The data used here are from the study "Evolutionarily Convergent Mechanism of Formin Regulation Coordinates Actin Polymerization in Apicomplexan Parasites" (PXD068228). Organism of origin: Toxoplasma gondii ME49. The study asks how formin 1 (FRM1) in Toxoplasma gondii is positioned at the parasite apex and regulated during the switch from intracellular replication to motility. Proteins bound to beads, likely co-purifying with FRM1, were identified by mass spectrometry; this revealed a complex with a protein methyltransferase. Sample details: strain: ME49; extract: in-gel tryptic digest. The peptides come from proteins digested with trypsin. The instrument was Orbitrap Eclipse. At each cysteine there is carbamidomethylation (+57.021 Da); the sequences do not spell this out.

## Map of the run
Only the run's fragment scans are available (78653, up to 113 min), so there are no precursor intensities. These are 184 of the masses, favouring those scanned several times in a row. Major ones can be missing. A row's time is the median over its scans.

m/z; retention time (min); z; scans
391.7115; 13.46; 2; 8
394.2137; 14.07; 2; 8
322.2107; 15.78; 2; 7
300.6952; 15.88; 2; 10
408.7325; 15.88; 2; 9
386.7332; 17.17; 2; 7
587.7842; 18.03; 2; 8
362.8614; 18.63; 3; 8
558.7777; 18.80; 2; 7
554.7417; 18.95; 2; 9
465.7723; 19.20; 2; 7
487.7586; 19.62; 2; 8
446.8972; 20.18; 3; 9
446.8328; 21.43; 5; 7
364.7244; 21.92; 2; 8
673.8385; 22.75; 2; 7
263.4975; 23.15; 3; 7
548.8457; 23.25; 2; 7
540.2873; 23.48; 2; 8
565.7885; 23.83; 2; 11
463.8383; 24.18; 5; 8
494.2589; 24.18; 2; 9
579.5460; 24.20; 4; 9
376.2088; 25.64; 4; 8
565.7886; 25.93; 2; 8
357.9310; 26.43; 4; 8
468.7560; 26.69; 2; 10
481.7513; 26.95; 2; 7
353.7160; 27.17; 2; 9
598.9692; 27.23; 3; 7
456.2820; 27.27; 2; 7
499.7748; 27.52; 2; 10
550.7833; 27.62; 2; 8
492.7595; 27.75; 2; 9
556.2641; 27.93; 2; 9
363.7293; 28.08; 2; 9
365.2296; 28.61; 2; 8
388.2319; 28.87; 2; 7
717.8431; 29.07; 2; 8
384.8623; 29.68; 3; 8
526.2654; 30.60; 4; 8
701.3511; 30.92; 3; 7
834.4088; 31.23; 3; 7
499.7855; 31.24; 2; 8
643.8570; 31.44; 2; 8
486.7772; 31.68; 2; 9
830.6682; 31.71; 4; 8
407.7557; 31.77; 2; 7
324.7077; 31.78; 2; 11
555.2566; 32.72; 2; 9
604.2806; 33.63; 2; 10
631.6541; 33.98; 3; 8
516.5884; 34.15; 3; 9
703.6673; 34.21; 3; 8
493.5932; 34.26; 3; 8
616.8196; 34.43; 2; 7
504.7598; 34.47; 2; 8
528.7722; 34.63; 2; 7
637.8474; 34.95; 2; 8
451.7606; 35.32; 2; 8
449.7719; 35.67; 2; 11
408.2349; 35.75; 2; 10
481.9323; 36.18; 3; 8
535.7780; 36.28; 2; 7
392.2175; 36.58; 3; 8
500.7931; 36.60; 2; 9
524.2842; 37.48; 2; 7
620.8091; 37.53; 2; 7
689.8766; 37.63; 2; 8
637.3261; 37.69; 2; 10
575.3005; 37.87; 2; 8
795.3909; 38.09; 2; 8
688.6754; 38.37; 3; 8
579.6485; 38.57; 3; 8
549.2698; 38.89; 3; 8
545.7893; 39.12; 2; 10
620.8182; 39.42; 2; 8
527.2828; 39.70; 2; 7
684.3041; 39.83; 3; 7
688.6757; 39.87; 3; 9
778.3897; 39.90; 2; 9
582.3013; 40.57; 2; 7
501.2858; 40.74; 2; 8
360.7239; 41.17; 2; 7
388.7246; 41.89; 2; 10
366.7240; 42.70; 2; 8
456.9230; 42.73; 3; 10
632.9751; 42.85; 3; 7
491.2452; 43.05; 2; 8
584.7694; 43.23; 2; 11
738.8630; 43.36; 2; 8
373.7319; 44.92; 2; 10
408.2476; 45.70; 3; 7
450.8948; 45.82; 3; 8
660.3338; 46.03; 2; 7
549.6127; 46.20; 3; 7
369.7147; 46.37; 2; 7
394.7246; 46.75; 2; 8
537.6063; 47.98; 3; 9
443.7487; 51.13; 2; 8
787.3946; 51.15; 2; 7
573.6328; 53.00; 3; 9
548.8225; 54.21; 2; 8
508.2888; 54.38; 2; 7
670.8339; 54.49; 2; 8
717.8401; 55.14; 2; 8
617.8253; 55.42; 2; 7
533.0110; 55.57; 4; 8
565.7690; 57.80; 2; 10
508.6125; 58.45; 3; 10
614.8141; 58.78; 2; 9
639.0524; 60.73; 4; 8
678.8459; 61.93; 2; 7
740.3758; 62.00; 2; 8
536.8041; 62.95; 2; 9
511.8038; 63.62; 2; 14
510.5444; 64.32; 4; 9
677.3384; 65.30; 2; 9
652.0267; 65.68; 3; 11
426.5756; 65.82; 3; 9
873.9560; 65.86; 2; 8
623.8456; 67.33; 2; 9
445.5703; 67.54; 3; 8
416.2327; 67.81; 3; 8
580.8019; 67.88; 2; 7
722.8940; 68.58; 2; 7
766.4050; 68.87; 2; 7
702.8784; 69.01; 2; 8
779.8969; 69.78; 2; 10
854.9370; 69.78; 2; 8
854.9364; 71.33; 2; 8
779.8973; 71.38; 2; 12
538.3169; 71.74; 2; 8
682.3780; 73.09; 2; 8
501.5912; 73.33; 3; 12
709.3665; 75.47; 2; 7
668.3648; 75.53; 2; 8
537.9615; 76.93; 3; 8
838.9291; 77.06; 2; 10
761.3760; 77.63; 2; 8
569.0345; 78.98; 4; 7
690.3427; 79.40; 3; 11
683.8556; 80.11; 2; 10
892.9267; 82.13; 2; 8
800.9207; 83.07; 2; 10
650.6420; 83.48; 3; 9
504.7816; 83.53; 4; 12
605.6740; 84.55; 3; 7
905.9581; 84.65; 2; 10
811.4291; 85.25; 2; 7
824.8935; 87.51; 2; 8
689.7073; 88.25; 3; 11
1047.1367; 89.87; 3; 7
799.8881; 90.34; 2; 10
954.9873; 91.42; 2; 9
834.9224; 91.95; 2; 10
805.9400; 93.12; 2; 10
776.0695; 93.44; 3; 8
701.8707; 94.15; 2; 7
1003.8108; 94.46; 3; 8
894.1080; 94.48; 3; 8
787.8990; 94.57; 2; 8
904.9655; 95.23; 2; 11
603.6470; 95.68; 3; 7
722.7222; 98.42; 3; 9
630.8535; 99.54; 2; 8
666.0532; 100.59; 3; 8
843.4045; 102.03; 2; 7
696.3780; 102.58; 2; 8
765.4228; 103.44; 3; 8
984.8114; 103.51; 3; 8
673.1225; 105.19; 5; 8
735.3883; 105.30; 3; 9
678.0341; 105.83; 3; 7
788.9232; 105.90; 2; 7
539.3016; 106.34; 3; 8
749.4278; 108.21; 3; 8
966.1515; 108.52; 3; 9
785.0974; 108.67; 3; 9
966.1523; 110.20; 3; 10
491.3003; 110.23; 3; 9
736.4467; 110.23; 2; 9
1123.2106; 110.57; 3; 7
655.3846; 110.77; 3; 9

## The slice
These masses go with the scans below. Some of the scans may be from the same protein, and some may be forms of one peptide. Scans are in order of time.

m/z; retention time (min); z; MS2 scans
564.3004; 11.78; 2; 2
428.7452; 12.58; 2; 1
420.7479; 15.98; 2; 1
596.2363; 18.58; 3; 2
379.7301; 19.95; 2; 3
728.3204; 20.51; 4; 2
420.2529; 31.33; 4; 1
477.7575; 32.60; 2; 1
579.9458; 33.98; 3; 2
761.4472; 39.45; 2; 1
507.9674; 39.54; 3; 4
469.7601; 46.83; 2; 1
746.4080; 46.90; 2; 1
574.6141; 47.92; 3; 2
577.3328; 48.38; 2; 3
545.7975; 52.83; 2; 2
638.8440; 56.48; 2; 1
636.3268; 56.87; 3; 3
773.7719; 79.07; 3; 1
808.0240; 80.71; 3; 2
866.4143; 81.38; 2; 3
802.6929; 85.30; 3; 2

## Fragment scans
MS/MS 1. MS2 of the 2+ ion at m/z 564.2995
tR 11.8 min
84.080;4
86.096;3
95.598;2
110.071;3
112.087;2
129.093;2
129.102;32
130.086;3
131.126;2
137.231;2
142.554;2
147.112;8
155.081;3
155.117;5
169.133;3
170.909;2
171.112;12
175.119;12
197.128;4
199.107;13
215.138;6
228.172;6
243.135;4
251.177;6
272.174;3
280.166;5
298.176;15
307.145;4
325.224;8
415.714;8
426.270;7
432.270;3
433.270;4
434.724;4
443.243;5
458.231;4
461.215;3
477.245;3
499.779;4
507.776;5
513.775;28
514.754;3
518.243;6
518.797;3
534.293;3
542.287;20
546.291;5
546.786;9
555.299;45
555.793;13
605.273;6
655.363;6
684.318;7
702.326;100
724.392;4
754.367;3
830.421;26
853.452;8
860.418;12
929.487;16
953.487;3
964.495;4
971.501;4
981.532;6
Peak identities: y1 +K 147.112, y2 +C 307.145, y4 +GP 461.215, y5 +G 518.243, y6 +S 605.273, y7 +P 702.326, y8 +K 830.421, y8^2 415.714, y9 +V 929.487, y10^2 +P 513.775, b2 +TP 199.107, b3 +V 298.176, b4 +K 426.270, b8 724.392, y1-H2O 129.102, y1-NH3 130.086, y7-H2O 684.318, b3-H2O 280.166, a2 171.112, parent-H2O^2 555.299, parent-NH3^2 555.793, internal-GP 155.081, internal-PV-CO 169.133, internal-PV 197.128, internal-VK 228.172, internal-PVK 325.224, imm K-NH3 84.080
Proposed sequence: TPVKPSGGPCK
Chance of being right: 99%
Also possible: nothing close
From: Rhoptry metalloprotease toxolysin TLN1 (TLN1, S8G9G0)

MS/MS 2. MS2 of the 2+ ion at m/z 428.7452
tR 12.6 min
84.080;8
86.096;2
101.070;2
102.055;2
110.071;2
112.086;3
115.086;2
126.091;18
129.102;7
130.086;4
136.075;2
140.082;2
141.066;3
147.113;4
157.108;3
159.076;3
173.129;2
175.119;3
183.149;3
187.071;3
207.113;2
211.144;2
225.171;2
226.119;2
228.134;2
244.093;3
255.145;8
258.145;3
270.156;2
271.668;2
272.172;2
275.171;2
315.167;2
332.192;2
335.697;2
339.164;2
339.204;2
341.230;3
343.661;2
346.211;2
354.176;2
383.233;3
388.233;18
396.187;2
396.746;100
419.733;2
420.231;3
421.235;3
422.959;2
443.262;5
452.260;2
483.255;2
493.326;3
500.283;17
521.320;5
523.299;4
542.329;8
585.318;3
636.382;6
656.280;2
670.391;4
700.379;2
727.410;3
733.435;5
Peak identities: y1 +R 175.119, y2 +P 272.172, y6 700.379, b3 +RLA 341.230, b5 +PM[Oxidation] 585.318, y1-H2O 157.108, y2-NH3 255.145, y4-CH4SO 452.260, y5-CH4SO 523.299, y6-CH4SO 636.382, b5-CH4SO 521.320, parent-CH4SO^2 396.746, parent-NH3^2 420.231, imm L/I 86.096, imm R-NH3 112.086
Proposed sequence: RLAPM[Oxidation]PR
Chance of being right: 90%
Also possible: nothing close
From: Rhoptry metalloprotease toxolysin TLN1 (TLN1, S8G9G0)

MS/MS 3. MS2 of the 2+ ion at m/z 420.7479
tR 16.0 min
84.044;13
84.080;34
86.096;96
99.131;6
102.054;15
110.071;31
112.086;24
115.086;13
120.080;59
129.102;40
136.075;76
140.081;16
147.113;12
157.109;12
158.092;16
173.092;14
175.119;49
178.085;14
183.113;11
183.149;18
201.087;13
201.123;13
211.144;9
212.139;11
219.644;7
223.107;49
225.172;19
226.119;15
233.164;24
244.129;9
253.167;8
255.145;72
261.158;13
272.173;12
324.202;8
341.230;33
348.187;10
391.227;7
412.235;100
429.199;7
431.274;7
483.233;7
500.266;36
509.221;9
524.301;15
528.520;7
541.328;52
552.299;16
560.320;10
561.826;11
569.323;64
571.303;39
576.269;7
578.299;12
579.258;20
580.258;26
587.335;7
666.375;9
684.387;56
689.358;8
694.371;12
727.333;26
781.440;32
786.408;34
Against scan 2, this peptide measures about 15.99 Da lighter. Recurring here: scan 2's b3, y1 and y2. Moved by the same mass: scan 2's b5 to 569.323, y6 to 684.387.
Peak identities: y1 +R 175.119, y2 +P 272.173, y4 +PM 500.266, y5 +A 571.303, y6 +L 684.387, b3 +RLA 341.230, b4^2 +P 219.644, b5 +M 569.323, b6 +P 666.375, y1-H2O 157.109, y1-NH3 158.092, y2-NH3 255.145, y4-NH3 483.233, b2-NH3 253.167, b3-NH3 324.202, b5-NH3 552.299, a5 541.328, parent-NH3^2 412.235, imm L/I 86.096, imm R-NH3 112.086
Proposed sequence: RLAPMPR
Chance of being right: 99%
Also possible: nothing close
From: Rhoptry metalloprotease toxolysin TLN1 (TLN1, S8G9G0)

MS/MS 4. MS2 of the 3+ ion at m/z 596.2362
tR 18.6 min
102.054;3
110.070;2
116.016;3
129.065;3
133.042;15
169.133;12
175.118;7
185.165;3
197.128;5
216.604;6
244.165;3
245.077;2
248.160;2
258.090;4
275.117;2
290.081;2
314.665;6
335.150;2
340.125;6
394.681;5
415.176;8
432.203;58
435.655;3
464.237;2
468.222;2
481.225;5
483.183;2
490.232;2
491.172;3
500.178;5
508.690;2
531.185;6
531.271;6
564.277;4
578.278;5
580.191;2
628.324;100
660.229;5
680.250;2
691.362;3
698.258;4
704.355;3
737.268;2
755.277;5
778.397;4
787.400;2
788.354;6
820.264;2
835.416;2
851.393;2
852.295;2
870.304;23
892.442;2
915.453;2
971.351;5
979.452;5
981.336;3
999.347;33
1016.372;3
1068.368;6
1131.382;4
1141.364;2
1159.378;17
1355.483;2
Peak identities: y1 +R 175.118, y2 +C 335.150, y3 +P 432.203, y3^2 216.604, y4 +V 531.271, y5 +P 628.324, y5^2 314.665, y6 +C 788.354, y6^2 394.681, b3 +SDH 340.125, b6 +PCT 698.258, b7 +G 755.277, b8 +D 870.304, b8^2 435.655, b9 +E 999.347, b9^2 500.178, b10 +C 1159.378, b10^2 580.191, y3-NH3 415.176, b6-H2O 680.250, b7-H2O 737.268, b8-H2O 852.295, b9-H2O 981.336, b9-H2O^2 491.172, b10-H2O 1141.364, a9 971.351, a10 1131.382, internal-PV-CO 169.133, internal-PV 197.128, internal-DE 245.077, internal-PC 258.090, internal-EC 290.081, internal-PCTGD 531.185, internal-PCTGDE 660.229, imm E 102.054, imm H 110.070, imm C(cam) 133.042
Proposed sequence: SDHPCTGDECPVPCR
Chance of being right: 99%
Also possible: nothing close
From: Rhoptry metalloprotease toxolysin TLN1 (TLN1, S8G9G0)

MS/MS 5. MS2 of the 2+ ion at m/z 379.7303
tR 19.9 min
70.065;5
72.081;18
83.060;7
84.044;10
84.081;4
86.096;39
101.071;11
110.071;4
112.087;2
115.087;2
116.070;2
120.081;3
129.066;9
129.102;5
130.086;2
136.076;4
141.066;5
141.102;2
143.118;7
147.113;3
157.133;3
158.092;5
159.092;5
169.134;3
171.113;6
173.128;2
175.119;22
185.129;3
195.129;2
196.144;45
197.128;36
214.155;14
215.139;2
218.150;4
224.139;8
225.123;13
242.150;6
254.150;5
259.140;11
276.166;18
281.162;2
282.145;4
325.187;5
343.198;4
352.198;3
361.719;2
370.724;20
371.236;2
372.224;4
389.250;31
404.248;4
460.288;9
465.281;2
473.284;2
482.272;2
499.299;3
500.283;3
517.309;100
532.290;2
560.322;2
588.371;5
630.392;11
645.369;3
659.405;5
Peak identities: y1 +R 175.119, y2 +T 276.166, y3 +L 389.250, y4 +A 460.288, y5 +G 517.309, y6 +L 630.392, b2 +QL 242.150, y1-NH3 158.092, y2-NH3 259.140, y3-H2O 371.236, y3-NH3 372.224, y5-H2O 499.299, y5-NH3 500.283, b2-H2O 224.139, b2-NH3 225.123, b3-H2O 281.162, b3-NH3 282.145, b4-H2O 352.198, b5-H2O 465.281, a1 101.071, a2 214.155, parent-H2O^2 370.724, internal-GA 129.066, internal-LG-CO 143.118, internal-AL-CO 157.133, internal-LG 171.113, internal-AL 185.129, internal-LT-H2O 197.128, internal-LT 215.139, internal-GALT 343.198, imm Q-NH3 84.044, imm L/I 86.096, imm R-NH3 112.087
Proposed sequence: QLGALTR
Chance of being right: 99%
Also possible: nothing close
From: Rhoptry metalloprotease toxolysin TLN1 (TLN1, S8G9G0)

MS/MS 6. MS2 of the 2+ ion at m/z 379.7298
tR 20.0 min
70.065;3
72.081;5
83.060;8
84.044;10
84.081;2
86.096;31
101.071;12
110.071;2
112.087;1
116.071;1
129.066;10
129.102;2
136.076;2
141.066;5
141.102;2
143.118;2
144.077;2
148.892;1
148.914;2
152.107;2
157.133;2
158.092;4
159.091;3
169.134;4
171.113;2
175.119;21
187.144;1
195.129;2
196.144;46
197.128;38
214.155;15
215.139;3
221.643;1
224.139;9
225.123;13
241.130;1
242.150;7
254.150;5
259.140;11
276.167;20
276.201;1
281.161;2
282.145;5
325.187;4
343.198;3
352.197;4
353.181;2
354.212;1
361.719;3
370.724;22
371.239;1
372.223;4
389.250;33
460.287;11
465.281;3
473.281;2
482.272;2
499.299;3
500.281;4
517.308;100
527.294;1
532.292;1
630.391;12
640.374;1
The same precursor as scan 5 and at about the same time. Recurring here: scan 5's b2, y1, y2, y3, y4, y5 and y6.
Peak identities: y1 +R 175.119, y2 +T 276.167, y3 +L 389.250, y4 +A 460.287, y5 +G 517.308, y6 +L 630.391, b2 +QL 242.150, y1-NH3 158.092, y2-NH3 259.140, y3-H2O 371.239, y3-NH3 372.223, y4-H2O^2 221.643, y5-H2O 499.299, y5-NH3 500.281, b2-H2O 224.139, b2-NH3 225.123, b3-H2O 281.161, b3-NH3 282.145, b4-H2O 352.197, b4-NH3 353.181, b5-H2O 465.281, a1 101.071, a2 214.155, parent-H2O^2 370.724, internal-GA 129.066, internal-LG-CO 143.118, internal-LG 171.113, internal-LT-CO 187.144, internal-LT-H2O 197.128, internal-LT 215.139, internal-GALT 343.198, imm Q-NH3 84.044, imm L/I 86.096, imm R-NH3 112.087
Proposed sequence: QLGALTR
Chance of being right: 99%
Also possible: nothing close
From: Rhoptry metalloprotease toxolysin TLN1 (TLN1, S8G9G0)

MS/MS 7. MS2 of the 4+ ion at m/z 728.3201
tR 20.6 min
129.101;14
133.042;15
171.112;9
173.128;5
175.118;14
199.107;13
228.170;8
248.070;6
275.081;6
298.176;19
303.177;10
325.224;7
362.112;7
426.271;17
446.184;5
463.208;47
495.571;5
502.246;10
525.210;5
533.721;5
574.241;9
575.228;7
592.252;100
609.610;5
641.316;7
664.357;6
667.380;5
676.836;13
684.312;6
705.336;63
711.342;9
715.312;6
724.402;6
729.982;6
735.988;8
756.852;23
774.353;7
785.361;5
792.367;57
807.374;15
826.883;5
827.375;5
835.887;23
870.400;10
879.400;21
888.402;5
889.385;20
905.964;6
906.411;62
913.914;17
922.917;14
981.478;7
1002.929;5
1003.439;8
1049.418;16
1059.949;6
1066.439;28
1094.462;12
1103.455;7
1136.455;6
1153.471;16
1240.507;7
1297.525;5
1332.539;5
Relative to scan 1, this peptide measures about 1782.67 Da heavier. The peaks in common include scan 1's b2, b3, b4 and b8.
Peak identities: y1 +R 175.118, y2 +Q 303.177, y3 +C 463.208, y4 +E 592.252, y5 +L 705.336, y6 +S 792.367, y7 +N 906.411, y8 +C 1066.439, y8^2 533.721, y9 +S 1153.471, y10 +S 1240.507, y11 +G 1297.525, b2 +TP 199.107, b3 +V 298.176, b4 +K 426.271, b7 +PSG 667.380, b8 +G 724.402, b10 +PC 981.478, b13^2 +KGD 641.316, b14^2 +A 676.836, b15^2 +C 756.852, b16^2 +T 807.374, b17^2 +G 835.887, b18^2 +S 879.400, b19^2 +S 922.917, b20^2 +C 1002.929, b21^2 +N 1059.949, b22^3 +S 735.988, y3-NH3 446.184, y4-H2O 574.241, y4-NH3 575.228, y6-H2O 774.353, y7-H2O 888.402, y7-NH3 889.385, y8-NH3 1049.418, y8-NH3^2 525.210, y9-NH3 1136.455, b17-H2O^2 826.883, b17-NH3^2 827.375, b18-H2O^2 870.400, b19-H2O^2 913.914, b22-H2O^2 1094.462, a2 171.112, internal-VK 228.170, internal-SC 248.070, internal-CN 275.081, internal-PVK 325.224, internal-SCN 362.112, imm C(cam) 133.042
Proposed sequence: TPVKPSGGPCKGDACTGSSCNSLECQR
Chance of being right: 99%
Also possible: nothing close
From: Rhoptry metalloprotease toxolysin TLN1 (TLN1, S8G9G0)

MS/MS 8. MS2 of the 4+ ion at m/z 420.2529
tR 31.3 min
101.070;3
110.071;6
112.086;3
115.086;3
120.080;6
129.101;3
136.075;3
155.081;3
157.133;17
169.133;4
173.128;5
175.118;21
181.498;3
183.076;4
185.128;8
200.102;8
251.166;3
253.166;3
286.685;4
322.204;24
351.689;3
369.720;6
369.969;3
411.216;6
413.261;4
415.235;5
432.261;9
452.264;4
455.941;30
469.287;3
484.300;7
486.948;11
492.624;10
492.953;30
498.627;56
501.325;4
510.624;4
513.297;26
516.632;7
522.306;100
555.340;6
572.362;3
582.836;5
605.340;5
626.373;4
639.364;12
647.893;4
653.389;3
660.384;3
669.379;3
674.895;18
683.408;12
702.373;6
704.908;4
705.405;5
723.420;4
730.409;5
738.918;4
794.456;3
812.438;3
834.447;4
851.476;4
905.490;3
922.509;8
Peak identities: y1 +R 175.118, y4 +AVR 501.325, y4^2 251.166, y5 +A 572.362, y5^2 286.685, y6^2 +A 322.204, y8^2 +GE 415.235, y10^2 +PV 513.297, y12^2 +LR 647.893, y12^3 432.261, y13^2 +A 683.408, y13^3 455.941, y14^3 +Q 498.627, y15^3 +A 522.306, b2 +IA 185.128, y3-NH3 413.261, y4-NH3 484.300, y5-NH3 555.340, y6-NH3 626.373, y8-NH3 812.438, y11-NH3^2 582.836, y13-NH3^2 674.895, y14-NH3^2 738.918, a2 157.133, internal-AQ 200.102, internal-QALR 469.287, imm Q 101.070, imm R-NH3 112.086
Proposed sequence: IAQALRPVGEAAAVRR
Chance of being right: 99%
Also possible: nothing close
From: Rhoptry metalloprotease toxolysin TLN1 (TLN1, S8G9G0)

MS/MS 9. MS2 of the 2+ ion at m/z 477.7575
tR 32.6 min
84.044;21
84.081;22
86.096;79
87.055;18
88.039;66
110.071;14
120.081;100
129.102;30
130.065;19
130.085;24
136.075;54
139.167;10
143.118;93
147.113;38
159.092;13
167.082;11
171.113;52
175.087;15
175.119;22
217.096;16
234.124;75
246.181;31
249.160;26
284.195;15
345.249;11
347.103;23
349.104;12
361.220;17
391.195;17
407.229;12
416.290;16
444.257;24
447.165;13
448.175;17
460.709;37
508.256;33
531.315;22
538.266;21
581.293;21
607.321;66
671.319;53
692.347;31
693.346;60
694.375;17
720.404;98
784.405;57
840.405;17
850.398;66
Peak identities: y1 +R 175.119, y3 +VS 361.220, y4 +M[Oxidation] 508.256, y5 +Y 671.319, y6 +L 784.405, b2 +AV 171.113, b3 +L 284.195, y4-CH4SO 444.257, y5-CH4SO 607.321, y6-CH4SO 720.404, a2 143.118, imm L/I 86.096, imm Y 136.075
Proposed sequence: AVLYM[Oxidation]VSR
Chance of being right: 99%
Also possible: nothing close
From: Rhoptry metalloprotease toxolysin TLN1 (TLN1, S8G9G0)

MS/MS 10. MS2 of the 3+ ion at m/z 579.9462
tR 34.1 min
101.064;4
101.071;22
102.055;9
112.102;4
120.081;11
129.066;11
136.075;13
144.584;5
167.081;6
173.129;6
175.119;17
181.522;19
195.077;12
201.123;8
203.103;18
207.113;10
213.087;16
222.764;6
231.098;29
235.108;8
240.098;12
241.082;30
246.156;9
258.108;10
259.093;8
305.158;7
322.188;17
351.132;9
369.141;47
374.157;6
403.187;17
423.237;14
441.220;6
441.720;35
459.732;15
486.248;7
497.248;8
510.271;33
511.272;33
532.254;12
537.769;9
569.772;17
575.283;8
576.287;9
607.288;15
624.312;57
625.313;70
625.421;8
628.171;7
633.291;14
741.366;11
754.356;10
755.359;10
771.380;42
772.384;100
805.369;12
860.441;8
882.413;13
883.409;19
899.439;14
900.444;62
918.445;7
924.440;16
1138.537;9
Peak identities: y1 +R 175.119, y4 +HSS 486.248, y5 +M[Oxidation] 633.291, y7 +TA 805.369, y7^2 403.187, y8 +L 918.445, y8^2 459.732, y10 +GY 1138.537, y10^2 569.772, y13^2 +QQL 754.356, b2 +TE 231.098, y4-NH3^2 235.108, y7-CH4SO 741.366, y8-H2O 900.444, y9-H2O^2 532.254, y10-CH4SO^2 537.769, b2-H2O 213.087, a2 203.103, imm Q 101.071, imm E 102.055, imm Y 136.075
Proposed sequence: TEQQLGYLTAM[Oxidation]HSSR
Chance of being right: 90%
Also possible: nothing close
From: Rhoptry metalloprotease toxolysin TLN1 (TLN1, S8G9G0)

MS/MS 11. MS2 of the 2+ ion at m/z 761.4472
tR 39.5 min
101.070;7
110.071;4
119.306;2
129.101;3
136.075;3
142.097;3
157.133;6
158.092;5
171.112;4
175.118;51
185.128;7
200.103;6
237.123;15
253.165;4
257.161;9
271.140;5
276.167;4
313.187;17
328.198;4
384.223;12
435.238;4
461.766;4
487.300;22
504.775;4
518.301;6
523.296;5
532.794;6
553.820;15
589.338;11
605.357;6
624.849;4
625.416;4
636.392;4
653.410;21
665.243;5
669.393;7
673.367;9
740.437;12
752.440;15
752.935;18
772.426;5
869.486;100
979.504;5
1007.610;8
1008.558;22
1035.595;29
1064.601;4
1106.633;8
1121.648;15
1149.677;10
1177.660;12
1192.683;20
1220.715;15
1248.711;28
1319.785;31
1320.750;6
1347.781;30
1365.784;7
Against scan 8, this peptide measures about 156.10 Da lighter. The peaks in common include that scan's b2 and y1. Shifted by that mass, divided by the ion's charge: that scan's y13^2 to 605.357 (y12^2 here).
Peak identities: y1 +R 175.118, y5 487.300, y7 +GE 673.367, y8 +V 772.426, y9 +P 869.486, y12^2 +ALR 605.357, y13^2 +Q 669.393, b2 +IA 185.128, b3 +Q 313.187, b4 +A 384.223, b6 +LR 653.410, b10 1035.595, b10^2 518.301, b11 +A 1106.633, b11^2 553.820, b12 +A 1177.660, b12^2 589.338, b13 +A 1248.711, b14 +V 1347.781, y1-NH3 158.092, y2-NH3 257.161, y3-NH3 328.198, y10-NH3 1008.558, y11-NH3 1121.648, y12-NH3 1192.683, y13-NH3 1320.750, a2 157.133, a6 625.416, a12 1149.677, a13 1220.715, a14 1319.785, parent-H2O^2 752.440, parent-NH3^2 752.935, internal-AV 171.112, internal-AQ 200.103, internal-AQA 271.140, imm Q 101.070
Proposed sequence: IAQALRPVGEAAAVR
Chance of being right: 99%
Also possible: nothing close
From: Rhoptry metalloprotease toxolysin TLN1 (TLN1, S8G9G0)

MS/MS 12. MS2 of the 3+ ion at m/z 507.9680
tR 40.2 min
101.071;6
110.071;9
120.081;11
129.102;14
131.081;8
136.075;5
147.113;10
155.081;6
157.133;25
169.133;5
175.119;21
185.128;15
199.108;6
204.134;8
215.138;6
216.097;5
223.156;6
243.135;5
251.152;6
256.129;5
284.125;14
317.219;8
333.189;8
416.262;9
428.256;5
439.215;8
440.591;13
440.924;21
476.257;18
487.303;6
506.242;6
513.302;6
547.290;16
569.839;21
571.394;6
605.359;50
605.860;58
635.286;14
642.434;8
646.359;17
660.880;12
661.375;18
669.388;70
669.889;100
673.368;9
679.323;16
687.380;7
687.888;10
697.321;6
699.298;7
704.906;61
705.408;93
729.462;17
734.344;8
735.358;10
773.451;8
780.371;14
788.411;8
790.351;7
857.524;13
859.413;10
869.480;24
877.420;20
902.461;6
The same neutral mass as scan 11, at another charge. Shared peaks include that scan's b2, y1, y5, y7, y9, y12^2 and y13^2.
Peak identities: y1 +R 175.119, y4 +AAV 416.262, y5 +A 487.303, y7 +GE 673.368, y9 +PV 869.480, y10^2 +R 513.302, y11^2 +L 569.839, y12^2 +A 605.359, y13^2 +Q 669.388, y14^2 +A 704.906, b2 +IA 185.128, y13-NH3^2 660.880, a2 157.133, imm Q 101.071, y12^2 M+1 605.860, y13^2 M+1 669.889, y14^2 M+1 705.408
Proposed sequence: IAQALRPVGEAAAVR
Chance of being right: 99%
Also possible: nothing close
From: Rhoptry metalloprotease toxolysin TLN1 (TLN1, S8G9G0)

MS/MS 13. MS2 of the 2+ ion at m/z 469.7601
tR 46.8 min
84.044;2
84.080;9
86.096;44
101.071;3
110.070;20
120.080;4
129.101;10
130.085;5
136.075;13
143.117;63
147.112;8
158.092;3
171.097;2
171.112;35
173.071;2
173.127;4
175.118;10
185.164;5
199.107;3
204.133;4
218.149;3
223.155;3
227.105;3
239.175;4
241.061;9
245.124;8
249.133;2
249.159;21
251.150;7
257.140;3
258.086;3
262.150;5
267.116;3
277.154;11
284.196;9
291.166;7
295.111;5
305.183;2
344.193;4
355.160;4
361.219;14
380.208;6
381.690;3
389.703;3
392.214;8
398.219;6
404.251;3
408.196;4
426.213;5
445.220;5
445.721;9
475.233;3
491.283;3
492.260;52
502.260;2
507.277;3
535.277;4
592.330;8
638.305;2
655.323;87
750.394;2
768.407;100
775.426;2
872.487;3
Relative to scan 9, this peptide measures about 15.99 Da lighter. Recurring here: scan 9's b2, b3, y1 and y3. Shifted by that mass: that scan's y4 to 492.260, y5 to 655.323, y6 to 768.407.
Peak identities: y1 +R 175.118, y2 +S 262.150, y3 +V 361.219, y4 +M 492.260, y5 +Y 655.323, y6 +L 768.407, b2 +AV 171.112, b3 +L 284.196, y1-NH3 158.092, y2-NH3 245.124, y3-NH3 344.193, y4-NH3 475.233, y6-H2O 750.394, a2 143.117, internal-LY-CO 249.159, internal-YM-CO 267.116, internal-LY 277.154, internal-YM 295.111, internal-LYM 408.196, imm L/I 86.096, imm Y 136.075
Proposed sequence: AVLYMVSR
Chance of being right: 99%
Also possible: nothing close
From: Rhoptry metalloprotease toxolysin TLN1 (TLN1, S8G9G0)
Likely also present: HLFHPEQLISGK [z=3] - y1 147.112, y2 204.133, b2 251.150, y3 291.166, b3 398.219, y4 404.251, b4 535.277

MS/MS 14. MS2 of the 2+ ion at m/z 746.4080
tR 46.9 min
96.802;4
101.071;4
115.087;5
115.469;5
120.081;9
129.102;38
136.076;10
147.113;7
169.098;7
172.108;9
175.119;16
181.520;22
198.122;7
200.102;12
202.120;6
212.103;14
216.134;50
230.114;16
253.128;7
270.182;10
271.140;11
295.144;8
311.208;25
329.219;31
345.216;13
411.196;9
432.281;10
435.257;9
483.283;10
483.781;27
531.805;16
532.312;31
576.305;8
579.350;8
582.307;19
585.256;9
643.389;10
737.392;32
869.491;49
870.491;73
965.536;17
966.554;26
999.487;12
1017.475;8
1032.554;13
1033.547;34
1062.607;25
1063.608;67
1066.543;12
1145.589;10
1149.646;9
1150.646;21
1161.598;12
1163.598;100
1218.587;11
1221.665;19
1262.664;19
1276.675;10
Peak identities: y1 +K 147.113, y4 +ATL 432.281, y5 +F 579.350, y9 1066.543, y10 +P 1163.598, y10^2 582.307, y11 +I 1276.675, b2 +SK 216.134, b3 +I 329.219, y1-H2O 129.102, y10-H2O 1145.589, b2-H2O 198.122, b3-H2O 311.208, parent-H2O^2 737.392, internal-PTQEE 585.256, imm Q 101.071, imm F 120.081
Proposed sequence: SKIPTQEEFATLK
Chance of being right: 99%
Also possible: nothing close
From: Rhoptry metalloprotease toxolysin TLN1 (TLN1, S8G9G0)

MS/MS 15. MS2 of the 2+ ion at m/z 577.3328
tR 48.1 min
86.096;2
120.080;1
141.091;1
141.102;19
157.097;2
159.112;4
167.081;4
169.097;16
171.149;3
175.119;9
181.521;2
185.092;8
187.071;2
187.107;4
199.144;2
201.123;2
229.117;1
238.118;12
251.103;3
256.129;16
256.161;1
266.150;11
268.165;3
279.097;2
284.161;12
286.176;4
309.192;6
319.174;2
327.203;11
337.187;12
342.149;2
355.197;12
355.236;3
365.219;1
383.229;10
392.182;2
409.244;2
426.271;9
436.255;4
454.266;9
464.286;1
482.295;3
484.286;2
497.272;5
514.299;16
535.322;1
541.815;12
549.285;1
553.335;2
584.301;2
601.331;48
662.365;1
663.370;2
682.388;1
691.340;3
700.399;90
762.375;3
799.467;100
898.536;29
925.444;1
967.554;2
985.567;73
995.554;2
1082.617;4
Peak identities: y1 +R 175.119, y4 +PIE 514.299, y5 +S 601.331, y6 +V 700.399, y7 +V 799.467, y8 +V 898.536, y9 +S 985.567, y10 +P 1082.617, y10^2 541.815, b2 +AP 169.097, b3 +S 256.129, b4 +V 355.197, b5 +V 454.266, b6 +V 553.335, y4-NH3 497.272, y5-NH3 584.301, y6-H2O 682.388, y9-H2O 967.554, y9-H2O^2 484.286, b3-H2O 238.118, b4-H2O 337.187, b5-H2O 436.255, b6-H2O 535.322, a2 141.102, a4 327.203, a5 426.271, internal-PS-CO 157.097, internal-SV-CO 159.112, internal-PS-H2O 167.081, internal-VV-CO 171.149, internal-PS 185.092, internal-SV 187.107, internal-VV 199.144, internal-PSV-H2O 266.150, internal-SVV-H2O 268.165, internal-PSV 284.161, internal-SVV 286.176, internal-PSVV 383.229, internal-PSVVV 482.295, imm L/I 86.096
Proposed sequence: APSVVVSPIER
Chance of being right: 99%
Also possible: nothing close
From: Rhoptry metalloprotease toxolysin TLN1 (TLN1, S8G9G0)
Likely also present: DYLAIGSDSGR [z=2] - b2 279.097, y3 319.174, b3 392.182, y7 691.340, y8 762.375

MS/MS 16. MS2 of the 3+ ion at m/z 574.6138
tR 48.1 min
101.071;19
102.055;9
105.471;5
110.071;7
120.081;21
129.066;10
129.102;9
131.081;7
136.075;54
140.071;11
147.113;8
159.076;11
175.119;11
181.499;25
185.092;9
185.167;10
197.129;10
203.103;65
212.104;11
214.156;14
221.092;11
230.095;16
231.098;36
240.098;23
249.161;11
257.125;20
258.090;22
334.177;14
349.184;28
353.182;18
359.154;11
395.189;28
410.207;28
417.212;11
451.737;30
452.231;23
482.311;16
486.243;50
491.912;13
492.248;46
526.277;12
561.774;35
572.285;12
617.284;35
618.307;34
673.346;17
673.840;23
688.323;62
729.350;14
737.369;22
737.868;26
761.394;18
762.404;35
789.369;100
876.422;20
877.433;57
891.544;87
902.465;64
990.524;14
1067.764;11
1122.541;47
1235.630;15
Relative to scan 10, this peptide measures about 16.00 Da lighter. Shared peaks include that scan's b2, y1 and y4. Moved by the same mass, divided by the ion's charge: scan 10's y5 to 617.284, y7 to 789.369, y7^2 to 395.189, y10 to 1122.541, y10^2 to 561.774.
Peak identities: y1 +R 175.119, y3 +SS 349.184, y4 +H 486.243, y5 +M 617.284, y6 +A 688.323, y7 +T 789.369, y7^2 395.189, y10 +GYL 1122.541, y10^2 561.774, y11 +L 1235.630, b2 +TE 231.098, b3 +Q 359.154, y12-H2O^2 673.346, y12-NH3^2 673.840, y13-H2O^2 737.369, y13-NH3^2 737.868, a2 203.103, internal-GY 221.092, internal-QQ 257.125, internal-LGY 334.177, imm Q 101.071, imm E 102.055, imm H 110.071, imm Y 136.075
Proposed sequence: TEQQLGYLTAMHSSR
Chance of being right: 99%
Also possible: nothing close
From: Rhoptry metalloprotease toxolysin TLN1 (TLN1, S8G9G0)

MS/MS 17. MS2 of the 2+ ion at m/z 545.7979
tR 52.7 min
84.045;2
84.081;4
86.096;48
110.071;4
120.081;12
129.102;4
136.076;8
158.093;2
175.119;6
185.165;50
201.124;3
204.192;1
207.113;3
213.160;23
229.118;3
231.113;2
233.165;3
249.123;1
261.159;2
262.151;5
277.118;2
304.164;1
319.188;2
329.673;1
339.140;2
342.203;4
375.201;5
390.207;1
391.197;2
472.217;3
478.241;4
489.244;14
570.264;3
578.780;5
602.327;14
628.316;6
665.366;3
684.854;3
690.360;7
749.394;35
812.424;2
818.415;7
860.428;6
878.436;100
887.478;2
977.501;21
Peak identities: y1 +R 175.119, y2 +E 304.164, y3 +A 375.201, y4 +N 489.244, y5 +I 602.327, y6 +F 749.394, y7 +E 878.436, y8 +V 977.501, b2 +IV 213.160, b3 +E 342.203, y1-NH3 158.093, y4-NH3 472.217, y7-H2O 860.428, a2 185.165, internal-VE-CO 201.124, internal-VE 229.118, internal-FI-CO 233.165, internal-EF-CO 249.123, internal-FI 261.159, internal-EF 277.118, imm E-H2O 84.045, imm L/I 86.096, imm F 120.081
Proposed sequence: IVEFINAER
Chance of being right: 99%
Also possible: nothing close
From: Rhoptry metalloprotease toxolysin TLN1 (TLN1, S8G9G0)

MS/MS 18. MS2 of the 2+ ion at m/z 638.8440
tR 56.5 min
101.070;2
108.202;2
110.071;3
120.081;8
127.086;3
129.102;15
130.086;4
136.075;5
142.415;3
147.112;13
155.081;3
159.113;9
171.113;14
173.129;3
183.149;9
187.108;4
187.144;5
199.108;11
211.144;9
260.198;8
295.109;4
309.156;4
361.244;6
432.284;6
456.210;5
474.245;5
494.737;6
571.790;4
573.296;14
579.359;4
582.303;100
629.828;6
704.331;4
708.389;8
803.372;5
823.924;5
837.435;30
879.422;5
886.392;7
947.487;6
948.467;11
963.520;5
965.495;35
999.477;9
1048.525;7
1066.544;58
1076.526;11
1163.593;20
Against scan 14, this peptide measures about 215.13 Da lighter. Recurring here: that scan's y1, y4, y5, y9, y10 and y10^2.
Peak identities: y1 +K 147.112, y2 +L 260.198, y3 +T 361.244, y4 +A 432.284, y5 +F 579.359, y6 +E 708.389, y7 +E 837.435, y8 +Q 965.495, y9 +T 1066.544, y10 +P 1163.593, y10^2 582.303, b2 +IP 211.144, y1-H2O 129.102, y1-NH3 130.086, y8-H2O 947.487, y8-NH3 948.467, y8-H2O^2 474.245, y9-H2O 1048.525, y10-H2O^2 573.296, b9-H2O 999.477, a2 183.149, parent-H2O^2 629.828, internal-PT-CO 171.113, internal-PT 199.108, internal-PTQE 456.210, imm Q 101.070, imm F 120.081
Proposed sequence: IPTQEEFATLK
Chance of being right: 99%
Also possible: nothing close
From: Rhoptry metalloprotease toxolysin TLN1 (TLN1, S8G9G0)

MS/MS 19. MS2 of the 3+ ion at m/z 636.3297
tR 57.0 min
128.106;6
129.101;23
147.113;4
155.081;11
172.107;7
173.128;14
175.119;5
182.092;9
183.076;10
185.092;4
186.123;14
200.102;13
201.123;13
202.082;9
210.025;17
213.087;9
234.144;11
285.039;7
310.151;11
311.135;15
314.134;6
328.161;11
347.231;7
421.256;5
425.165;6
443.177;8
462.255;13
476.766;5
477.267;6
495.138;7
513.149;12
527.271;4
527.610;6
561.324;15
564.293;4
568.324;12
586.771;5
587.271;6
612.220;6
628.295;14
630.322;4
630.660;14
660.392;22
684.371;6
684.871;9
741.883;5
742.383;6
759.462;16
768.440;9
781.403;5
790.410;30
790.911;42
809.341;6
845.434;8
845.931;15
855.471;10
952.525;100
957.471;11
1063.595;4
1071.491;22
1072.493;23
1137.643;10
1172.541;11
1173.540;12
Peak identities: y1 +R 175.119, y3 +VF 421.256, y4 +F 568.324, y6 +TV 768.440, y7 +S 855.471, y8 +P 952.525, y8^2 476.766, y10 +GK 1137.643, y12^2 +TE 684.371, y13^2 +D 741.883, y14^2 +P 790.410, b2 +QA 200.102, b3 +Q 328.161, y9-NH3 1063.595, y14-H2O^2 781.403, y15-H2O^2 845.434, y15-NH3^2 845.931, b2-H2O 182.092, b2-NH3 183.076, b3-H2O 310.151, b3-NH3 311.135, b8-H2O 809.341, a2 172.107, parent-H2O^3 630.322, internal-TV-CO 173.128, internal-PS 185.092, internal-GK 186.123, internal-TV 201.123, internal-PD 213.087, internal-PDT 314.134, internal-PDTE 443.177, internal-PDTEGK 628.295, y8^2 M+1 477.267, y12^2 M+1 684.871, y13^2 M+1 742.383, y14^2 M+1 790.911
Proposed sequence: QAQPDTEGKPSTVFVFR
Chance of being right: 99%
Also possible: nothing close
From: Rhoptry metalloprotease toxolysin TLN1 (TLN1, S8G9G0)

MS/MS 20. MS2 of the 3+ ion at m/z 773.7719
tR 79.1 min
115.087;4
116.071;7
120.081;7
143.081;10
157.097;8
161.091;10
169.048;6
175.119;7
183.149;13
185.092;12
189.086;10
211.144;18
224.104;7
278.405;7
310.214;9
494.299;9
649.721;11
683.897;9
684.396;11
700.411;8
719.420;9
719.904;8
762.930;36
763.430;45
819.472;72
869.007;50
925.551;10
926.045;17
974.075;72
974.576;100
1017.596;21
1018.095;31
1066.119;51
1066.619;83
Peak identities: y1 +R 175.119, y13^2 683.897, y14^2 +A 719.420, y15^2 +S 762.930, y16^2 +L 819.472, y17^2 +V 869.007, y18^2 +I 925.551, y19^2 +P 974.075, y20^2 +S 1017.596, y21^2 +P 1066.119, b2 +ST 189.086, a2 161.091, internal-PS-CO 157.097, internal-PI-CO 183.149, internal-PS 185.092, internal-PI 211.144, internal-PIV 310.214, internal-PSPIV 494.299, y13^2 M+1 684.396, y15^2 M+1 763.430, y18^2 M+1 926.045, y19^2 M+1 974.576, y20^2 M+1 1018.095, y21^2 M+1 1066.619
Proposed sequence: STPSPIVLSAGRAPSVVVSPIER
Chance of being right: 99%
Also possible: nothing close
From: Rhoptry metalloprotease toxolysin TLN1 (TLN1, S8G9G0)

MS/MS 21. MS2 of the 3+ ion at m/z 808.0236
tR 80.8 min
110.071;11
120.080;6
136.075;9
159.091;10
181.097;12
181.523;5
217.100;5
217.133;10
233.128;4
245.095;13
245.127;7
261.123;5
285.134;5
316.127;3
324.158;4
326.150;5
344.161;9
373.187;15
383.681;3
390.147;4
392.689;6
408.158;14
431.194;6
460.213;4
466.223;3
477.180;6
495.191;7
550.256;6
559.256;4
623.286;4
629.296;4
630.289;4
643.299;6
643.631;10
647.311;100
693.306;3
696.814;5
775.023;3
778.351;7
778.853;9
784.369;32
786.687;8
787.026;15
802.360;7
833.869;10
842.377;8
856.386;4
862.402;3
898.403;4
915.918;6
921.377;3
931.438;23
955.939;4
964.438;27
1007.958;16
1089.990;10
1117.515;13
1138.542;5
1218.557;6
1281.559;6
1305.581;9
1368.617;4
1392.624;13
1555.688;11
Peak identities: y5 550.256, y6 +P 647.311, y6^2 324.158, y7 +H 784.369, y7^2 392.689, y8 +F 931.438, y8^2 466.223, y9 +W 1117.515, y9^2 559.256, y10 +T 1218.557, y11 +S 1305.581, y12 +S 1392.624, y12^2 696.814, y13 +Y 1555.688, y13^2 778.351, y14^2 +Q 842.377, y15^2 +F 915.918, y16^2 +P 964.438, y17^2 +S 1007.958, b2 +M[Oxidation]P 245.095, b3 +Y 408.158, b4 +S 495.191, y2-NH3 245.127, y6-H2O 629.296, y6-NH3 630.289, y7-H2O^2 383.681, y14-NH3^2 833.869, b2-CH4SO 181.097, b3-CH4SO 344.161, b3-H2O 390.147, b4-CH4SO 431.194, b4-H2O 477.180, a2 217.100, parent-CH4SO^3 786.687, internal-PY-CO 233.128, internal-PY 261.123, internal-FH 285.134, internal-PFQ 373.187, internal-PFQYS 623.286, imm H 110.071, imm F 120.080, imm Y 136.075, imm W 159.091, y13^2 M+1 778.853, parent-CH4SO^3 M+1 787.026
Proposed sequence: M[Oxidation]PYSPFQYSSTWFHPSSNSR
Chance of being right: 99%
Also possible: nothing close
From: Rhoptry metalloprotease toxolysin TLN1 (TLN1, S8G9G0)

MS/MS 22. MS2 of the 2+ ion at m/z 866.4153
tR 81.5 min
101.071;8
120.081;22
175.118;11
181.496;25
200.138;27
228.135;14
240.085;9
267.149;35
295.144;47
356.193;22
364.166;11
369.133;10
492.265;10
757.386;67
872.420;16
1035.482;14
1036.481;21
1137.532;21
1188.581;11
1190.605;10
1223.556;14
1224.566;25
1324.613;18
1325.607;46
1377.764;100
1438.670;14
Peak identities: y1 +R 175.118, y7 757.386, y8 +D 872.420, y9 +Y 1035.482, y11 +ST 1223.556, y12 +T 1324.613, b2 +FF 295.144, a2 267.149, imm F 120.081
Proposed sequence: FFITSTYDPAEVADR
Chance of being right: 99%
Also possible: nothing close
From: Rhoptry metalloprotease toxolysin TLN1 (TLN1, S8G9G0)

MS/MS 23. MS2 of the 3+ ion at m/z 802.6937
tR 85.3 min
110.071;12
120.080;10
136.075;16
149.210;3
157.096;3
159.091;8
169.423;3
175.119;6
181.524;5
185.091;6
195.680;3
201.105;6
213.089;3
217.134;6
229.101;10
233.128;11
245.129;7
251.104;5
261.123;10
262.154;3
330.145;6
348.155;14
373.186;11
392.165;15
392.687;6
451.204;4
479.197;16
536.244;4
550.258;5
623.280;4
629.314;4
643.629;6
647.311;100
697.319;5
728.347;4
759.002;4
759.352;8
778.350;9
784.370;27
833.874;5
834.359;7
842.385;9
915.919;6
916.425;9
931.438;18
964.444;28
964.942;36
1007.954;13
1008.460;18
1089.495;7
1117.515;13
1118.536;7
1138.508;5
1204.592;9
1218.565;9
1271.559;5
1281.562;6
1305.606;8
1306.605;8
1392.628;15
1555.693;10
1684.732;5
Relative to scan 21, the neutral mass is about 15.99 Da lighter. The peaks in common include scan 21's y11, y12, y13, y13^2, y14^2, y15^2, y16^2 and y17^2. Moved by the same mass: scan 21's b2 to 229.101, b3 to 392.165, b4 to 479.197.
Peak identities: y1 +R 175.119, y2 +S 262.154, y5 +SSN 550.258, y6 +P 647.311, y7 +H 784.370, y7^2 392.687, y8 +F 931.438, y9 +W 1117.515, y10 +T 1218.565, y11 +S 1305.606, y12 +S 1392.628, y13 +Y 1555.693, y13^2 778.350, y14^2 +Q 842.385, y15^2 +F 915.919, y16^2 +P 964.444, y17^2 +S 1007.954, y18^2 +Y 1089.495, b2 +MP 229.101, b3 +Y 392.165, b4 +S 479.197, y14-NH3^2 833.874, b7-NH3 834.359, a2 201.105, a4 451.204, internal-SP-CO 157.096, internal-SP 185.091, internal-PF-CO 217.134, internal-PY-CO 233.128, internal-PF 245.129, internal-YS 251.104, internal-PY 261.123, internal-PYS-H2O 330.145, internal-PYS 348.155, internal-PFQ 373.186, internal-PFQYS 623.280, imm H 110.071, imm F 120.080, imm Y 136.075, imm W 159.091, y15^2 M+1 916.425, y16^2 M+1 964.942, y17^2 M+1 1008.460, y11 M+1 1306.605
Proposed sequence: MPYSPFQYSSTWFHPSSNSR
Chance of being right: 99%
Also possible: nothing close
From: Rhoptry metalloprotease toxolysin TLN1 (TLN1, S8G9G0)

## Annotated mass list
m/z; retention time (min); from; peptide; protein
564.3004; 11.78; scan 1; TPVKPSGGPCK; TLN1
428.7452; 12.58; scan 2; RLAPM[Oxidation]PR; TLN1
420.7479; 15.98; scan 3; RLAPMPR; TLN1
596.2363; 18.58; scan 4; SDHPCTGDECPVPCR; TLN1
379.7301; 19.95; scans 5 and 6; QLGALTR; TLN1
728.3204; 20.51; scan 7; TPVKPSGGPCKGDACTGSSCNSLECQR; TLN1
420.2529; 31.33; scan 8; IAQALRPVGEAAAVRR; TLN1
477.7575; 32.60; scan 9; AVLYM[Oxidation]VSR; TLN1
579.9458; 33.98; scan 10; TEQQLGYLTAM[Oxidation]HSSR; TLN1
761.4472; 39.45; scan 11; IAQALRPVGEAAAVR; TLN1
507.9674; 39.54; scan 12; IAQALRPVGEAAAVR; TLN1
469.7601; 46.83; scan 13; AVLYMVSR; TLN1
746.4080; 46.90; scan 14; SKIPTQEEFATLK; TLN1
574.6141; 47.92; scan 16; TEQQLGYLTAMHSSR; TLN1
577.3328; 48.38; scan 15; APSVVVSPIER; TLN1
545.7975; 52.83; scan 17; IVEFINAER; TLN1
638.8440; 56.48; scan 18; IPTQEEFATLK; TLN1
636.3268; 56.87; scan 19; QAQPDTEGKPSTVFVFR; TLN1
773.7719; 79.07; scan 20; STPSPIVLSAGRAPSVVVSPIER; TLN1
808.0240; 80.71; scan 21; M[Oxidation]PYSPFQYSSTWFHPSSNSR; TLN1
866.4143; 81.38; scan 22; FFITSTYDPAEVADR; TLN1
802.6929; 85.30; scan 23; MPYSPFQYSSTWFHPSSNSR; TLN1

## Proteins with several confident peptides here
- Scans 1, 2, 3, 4, 5, 6, 7, 8, 9, 10, 11, 12, 13, 14, 15, 16, 17, 18, 19, 20, 21, 22 and 23: 17 peptides of Rhoptry metalloprotease toxolysin TLN1 (TLN1, S8G9G0). These scans cover residues 1166-1188, 1206-1221, 1233-1252, 1264-1294, 1340-1366, 1372-1386, 1455-1462, 1474-1488 and 1497-1533 of its 1645 residues.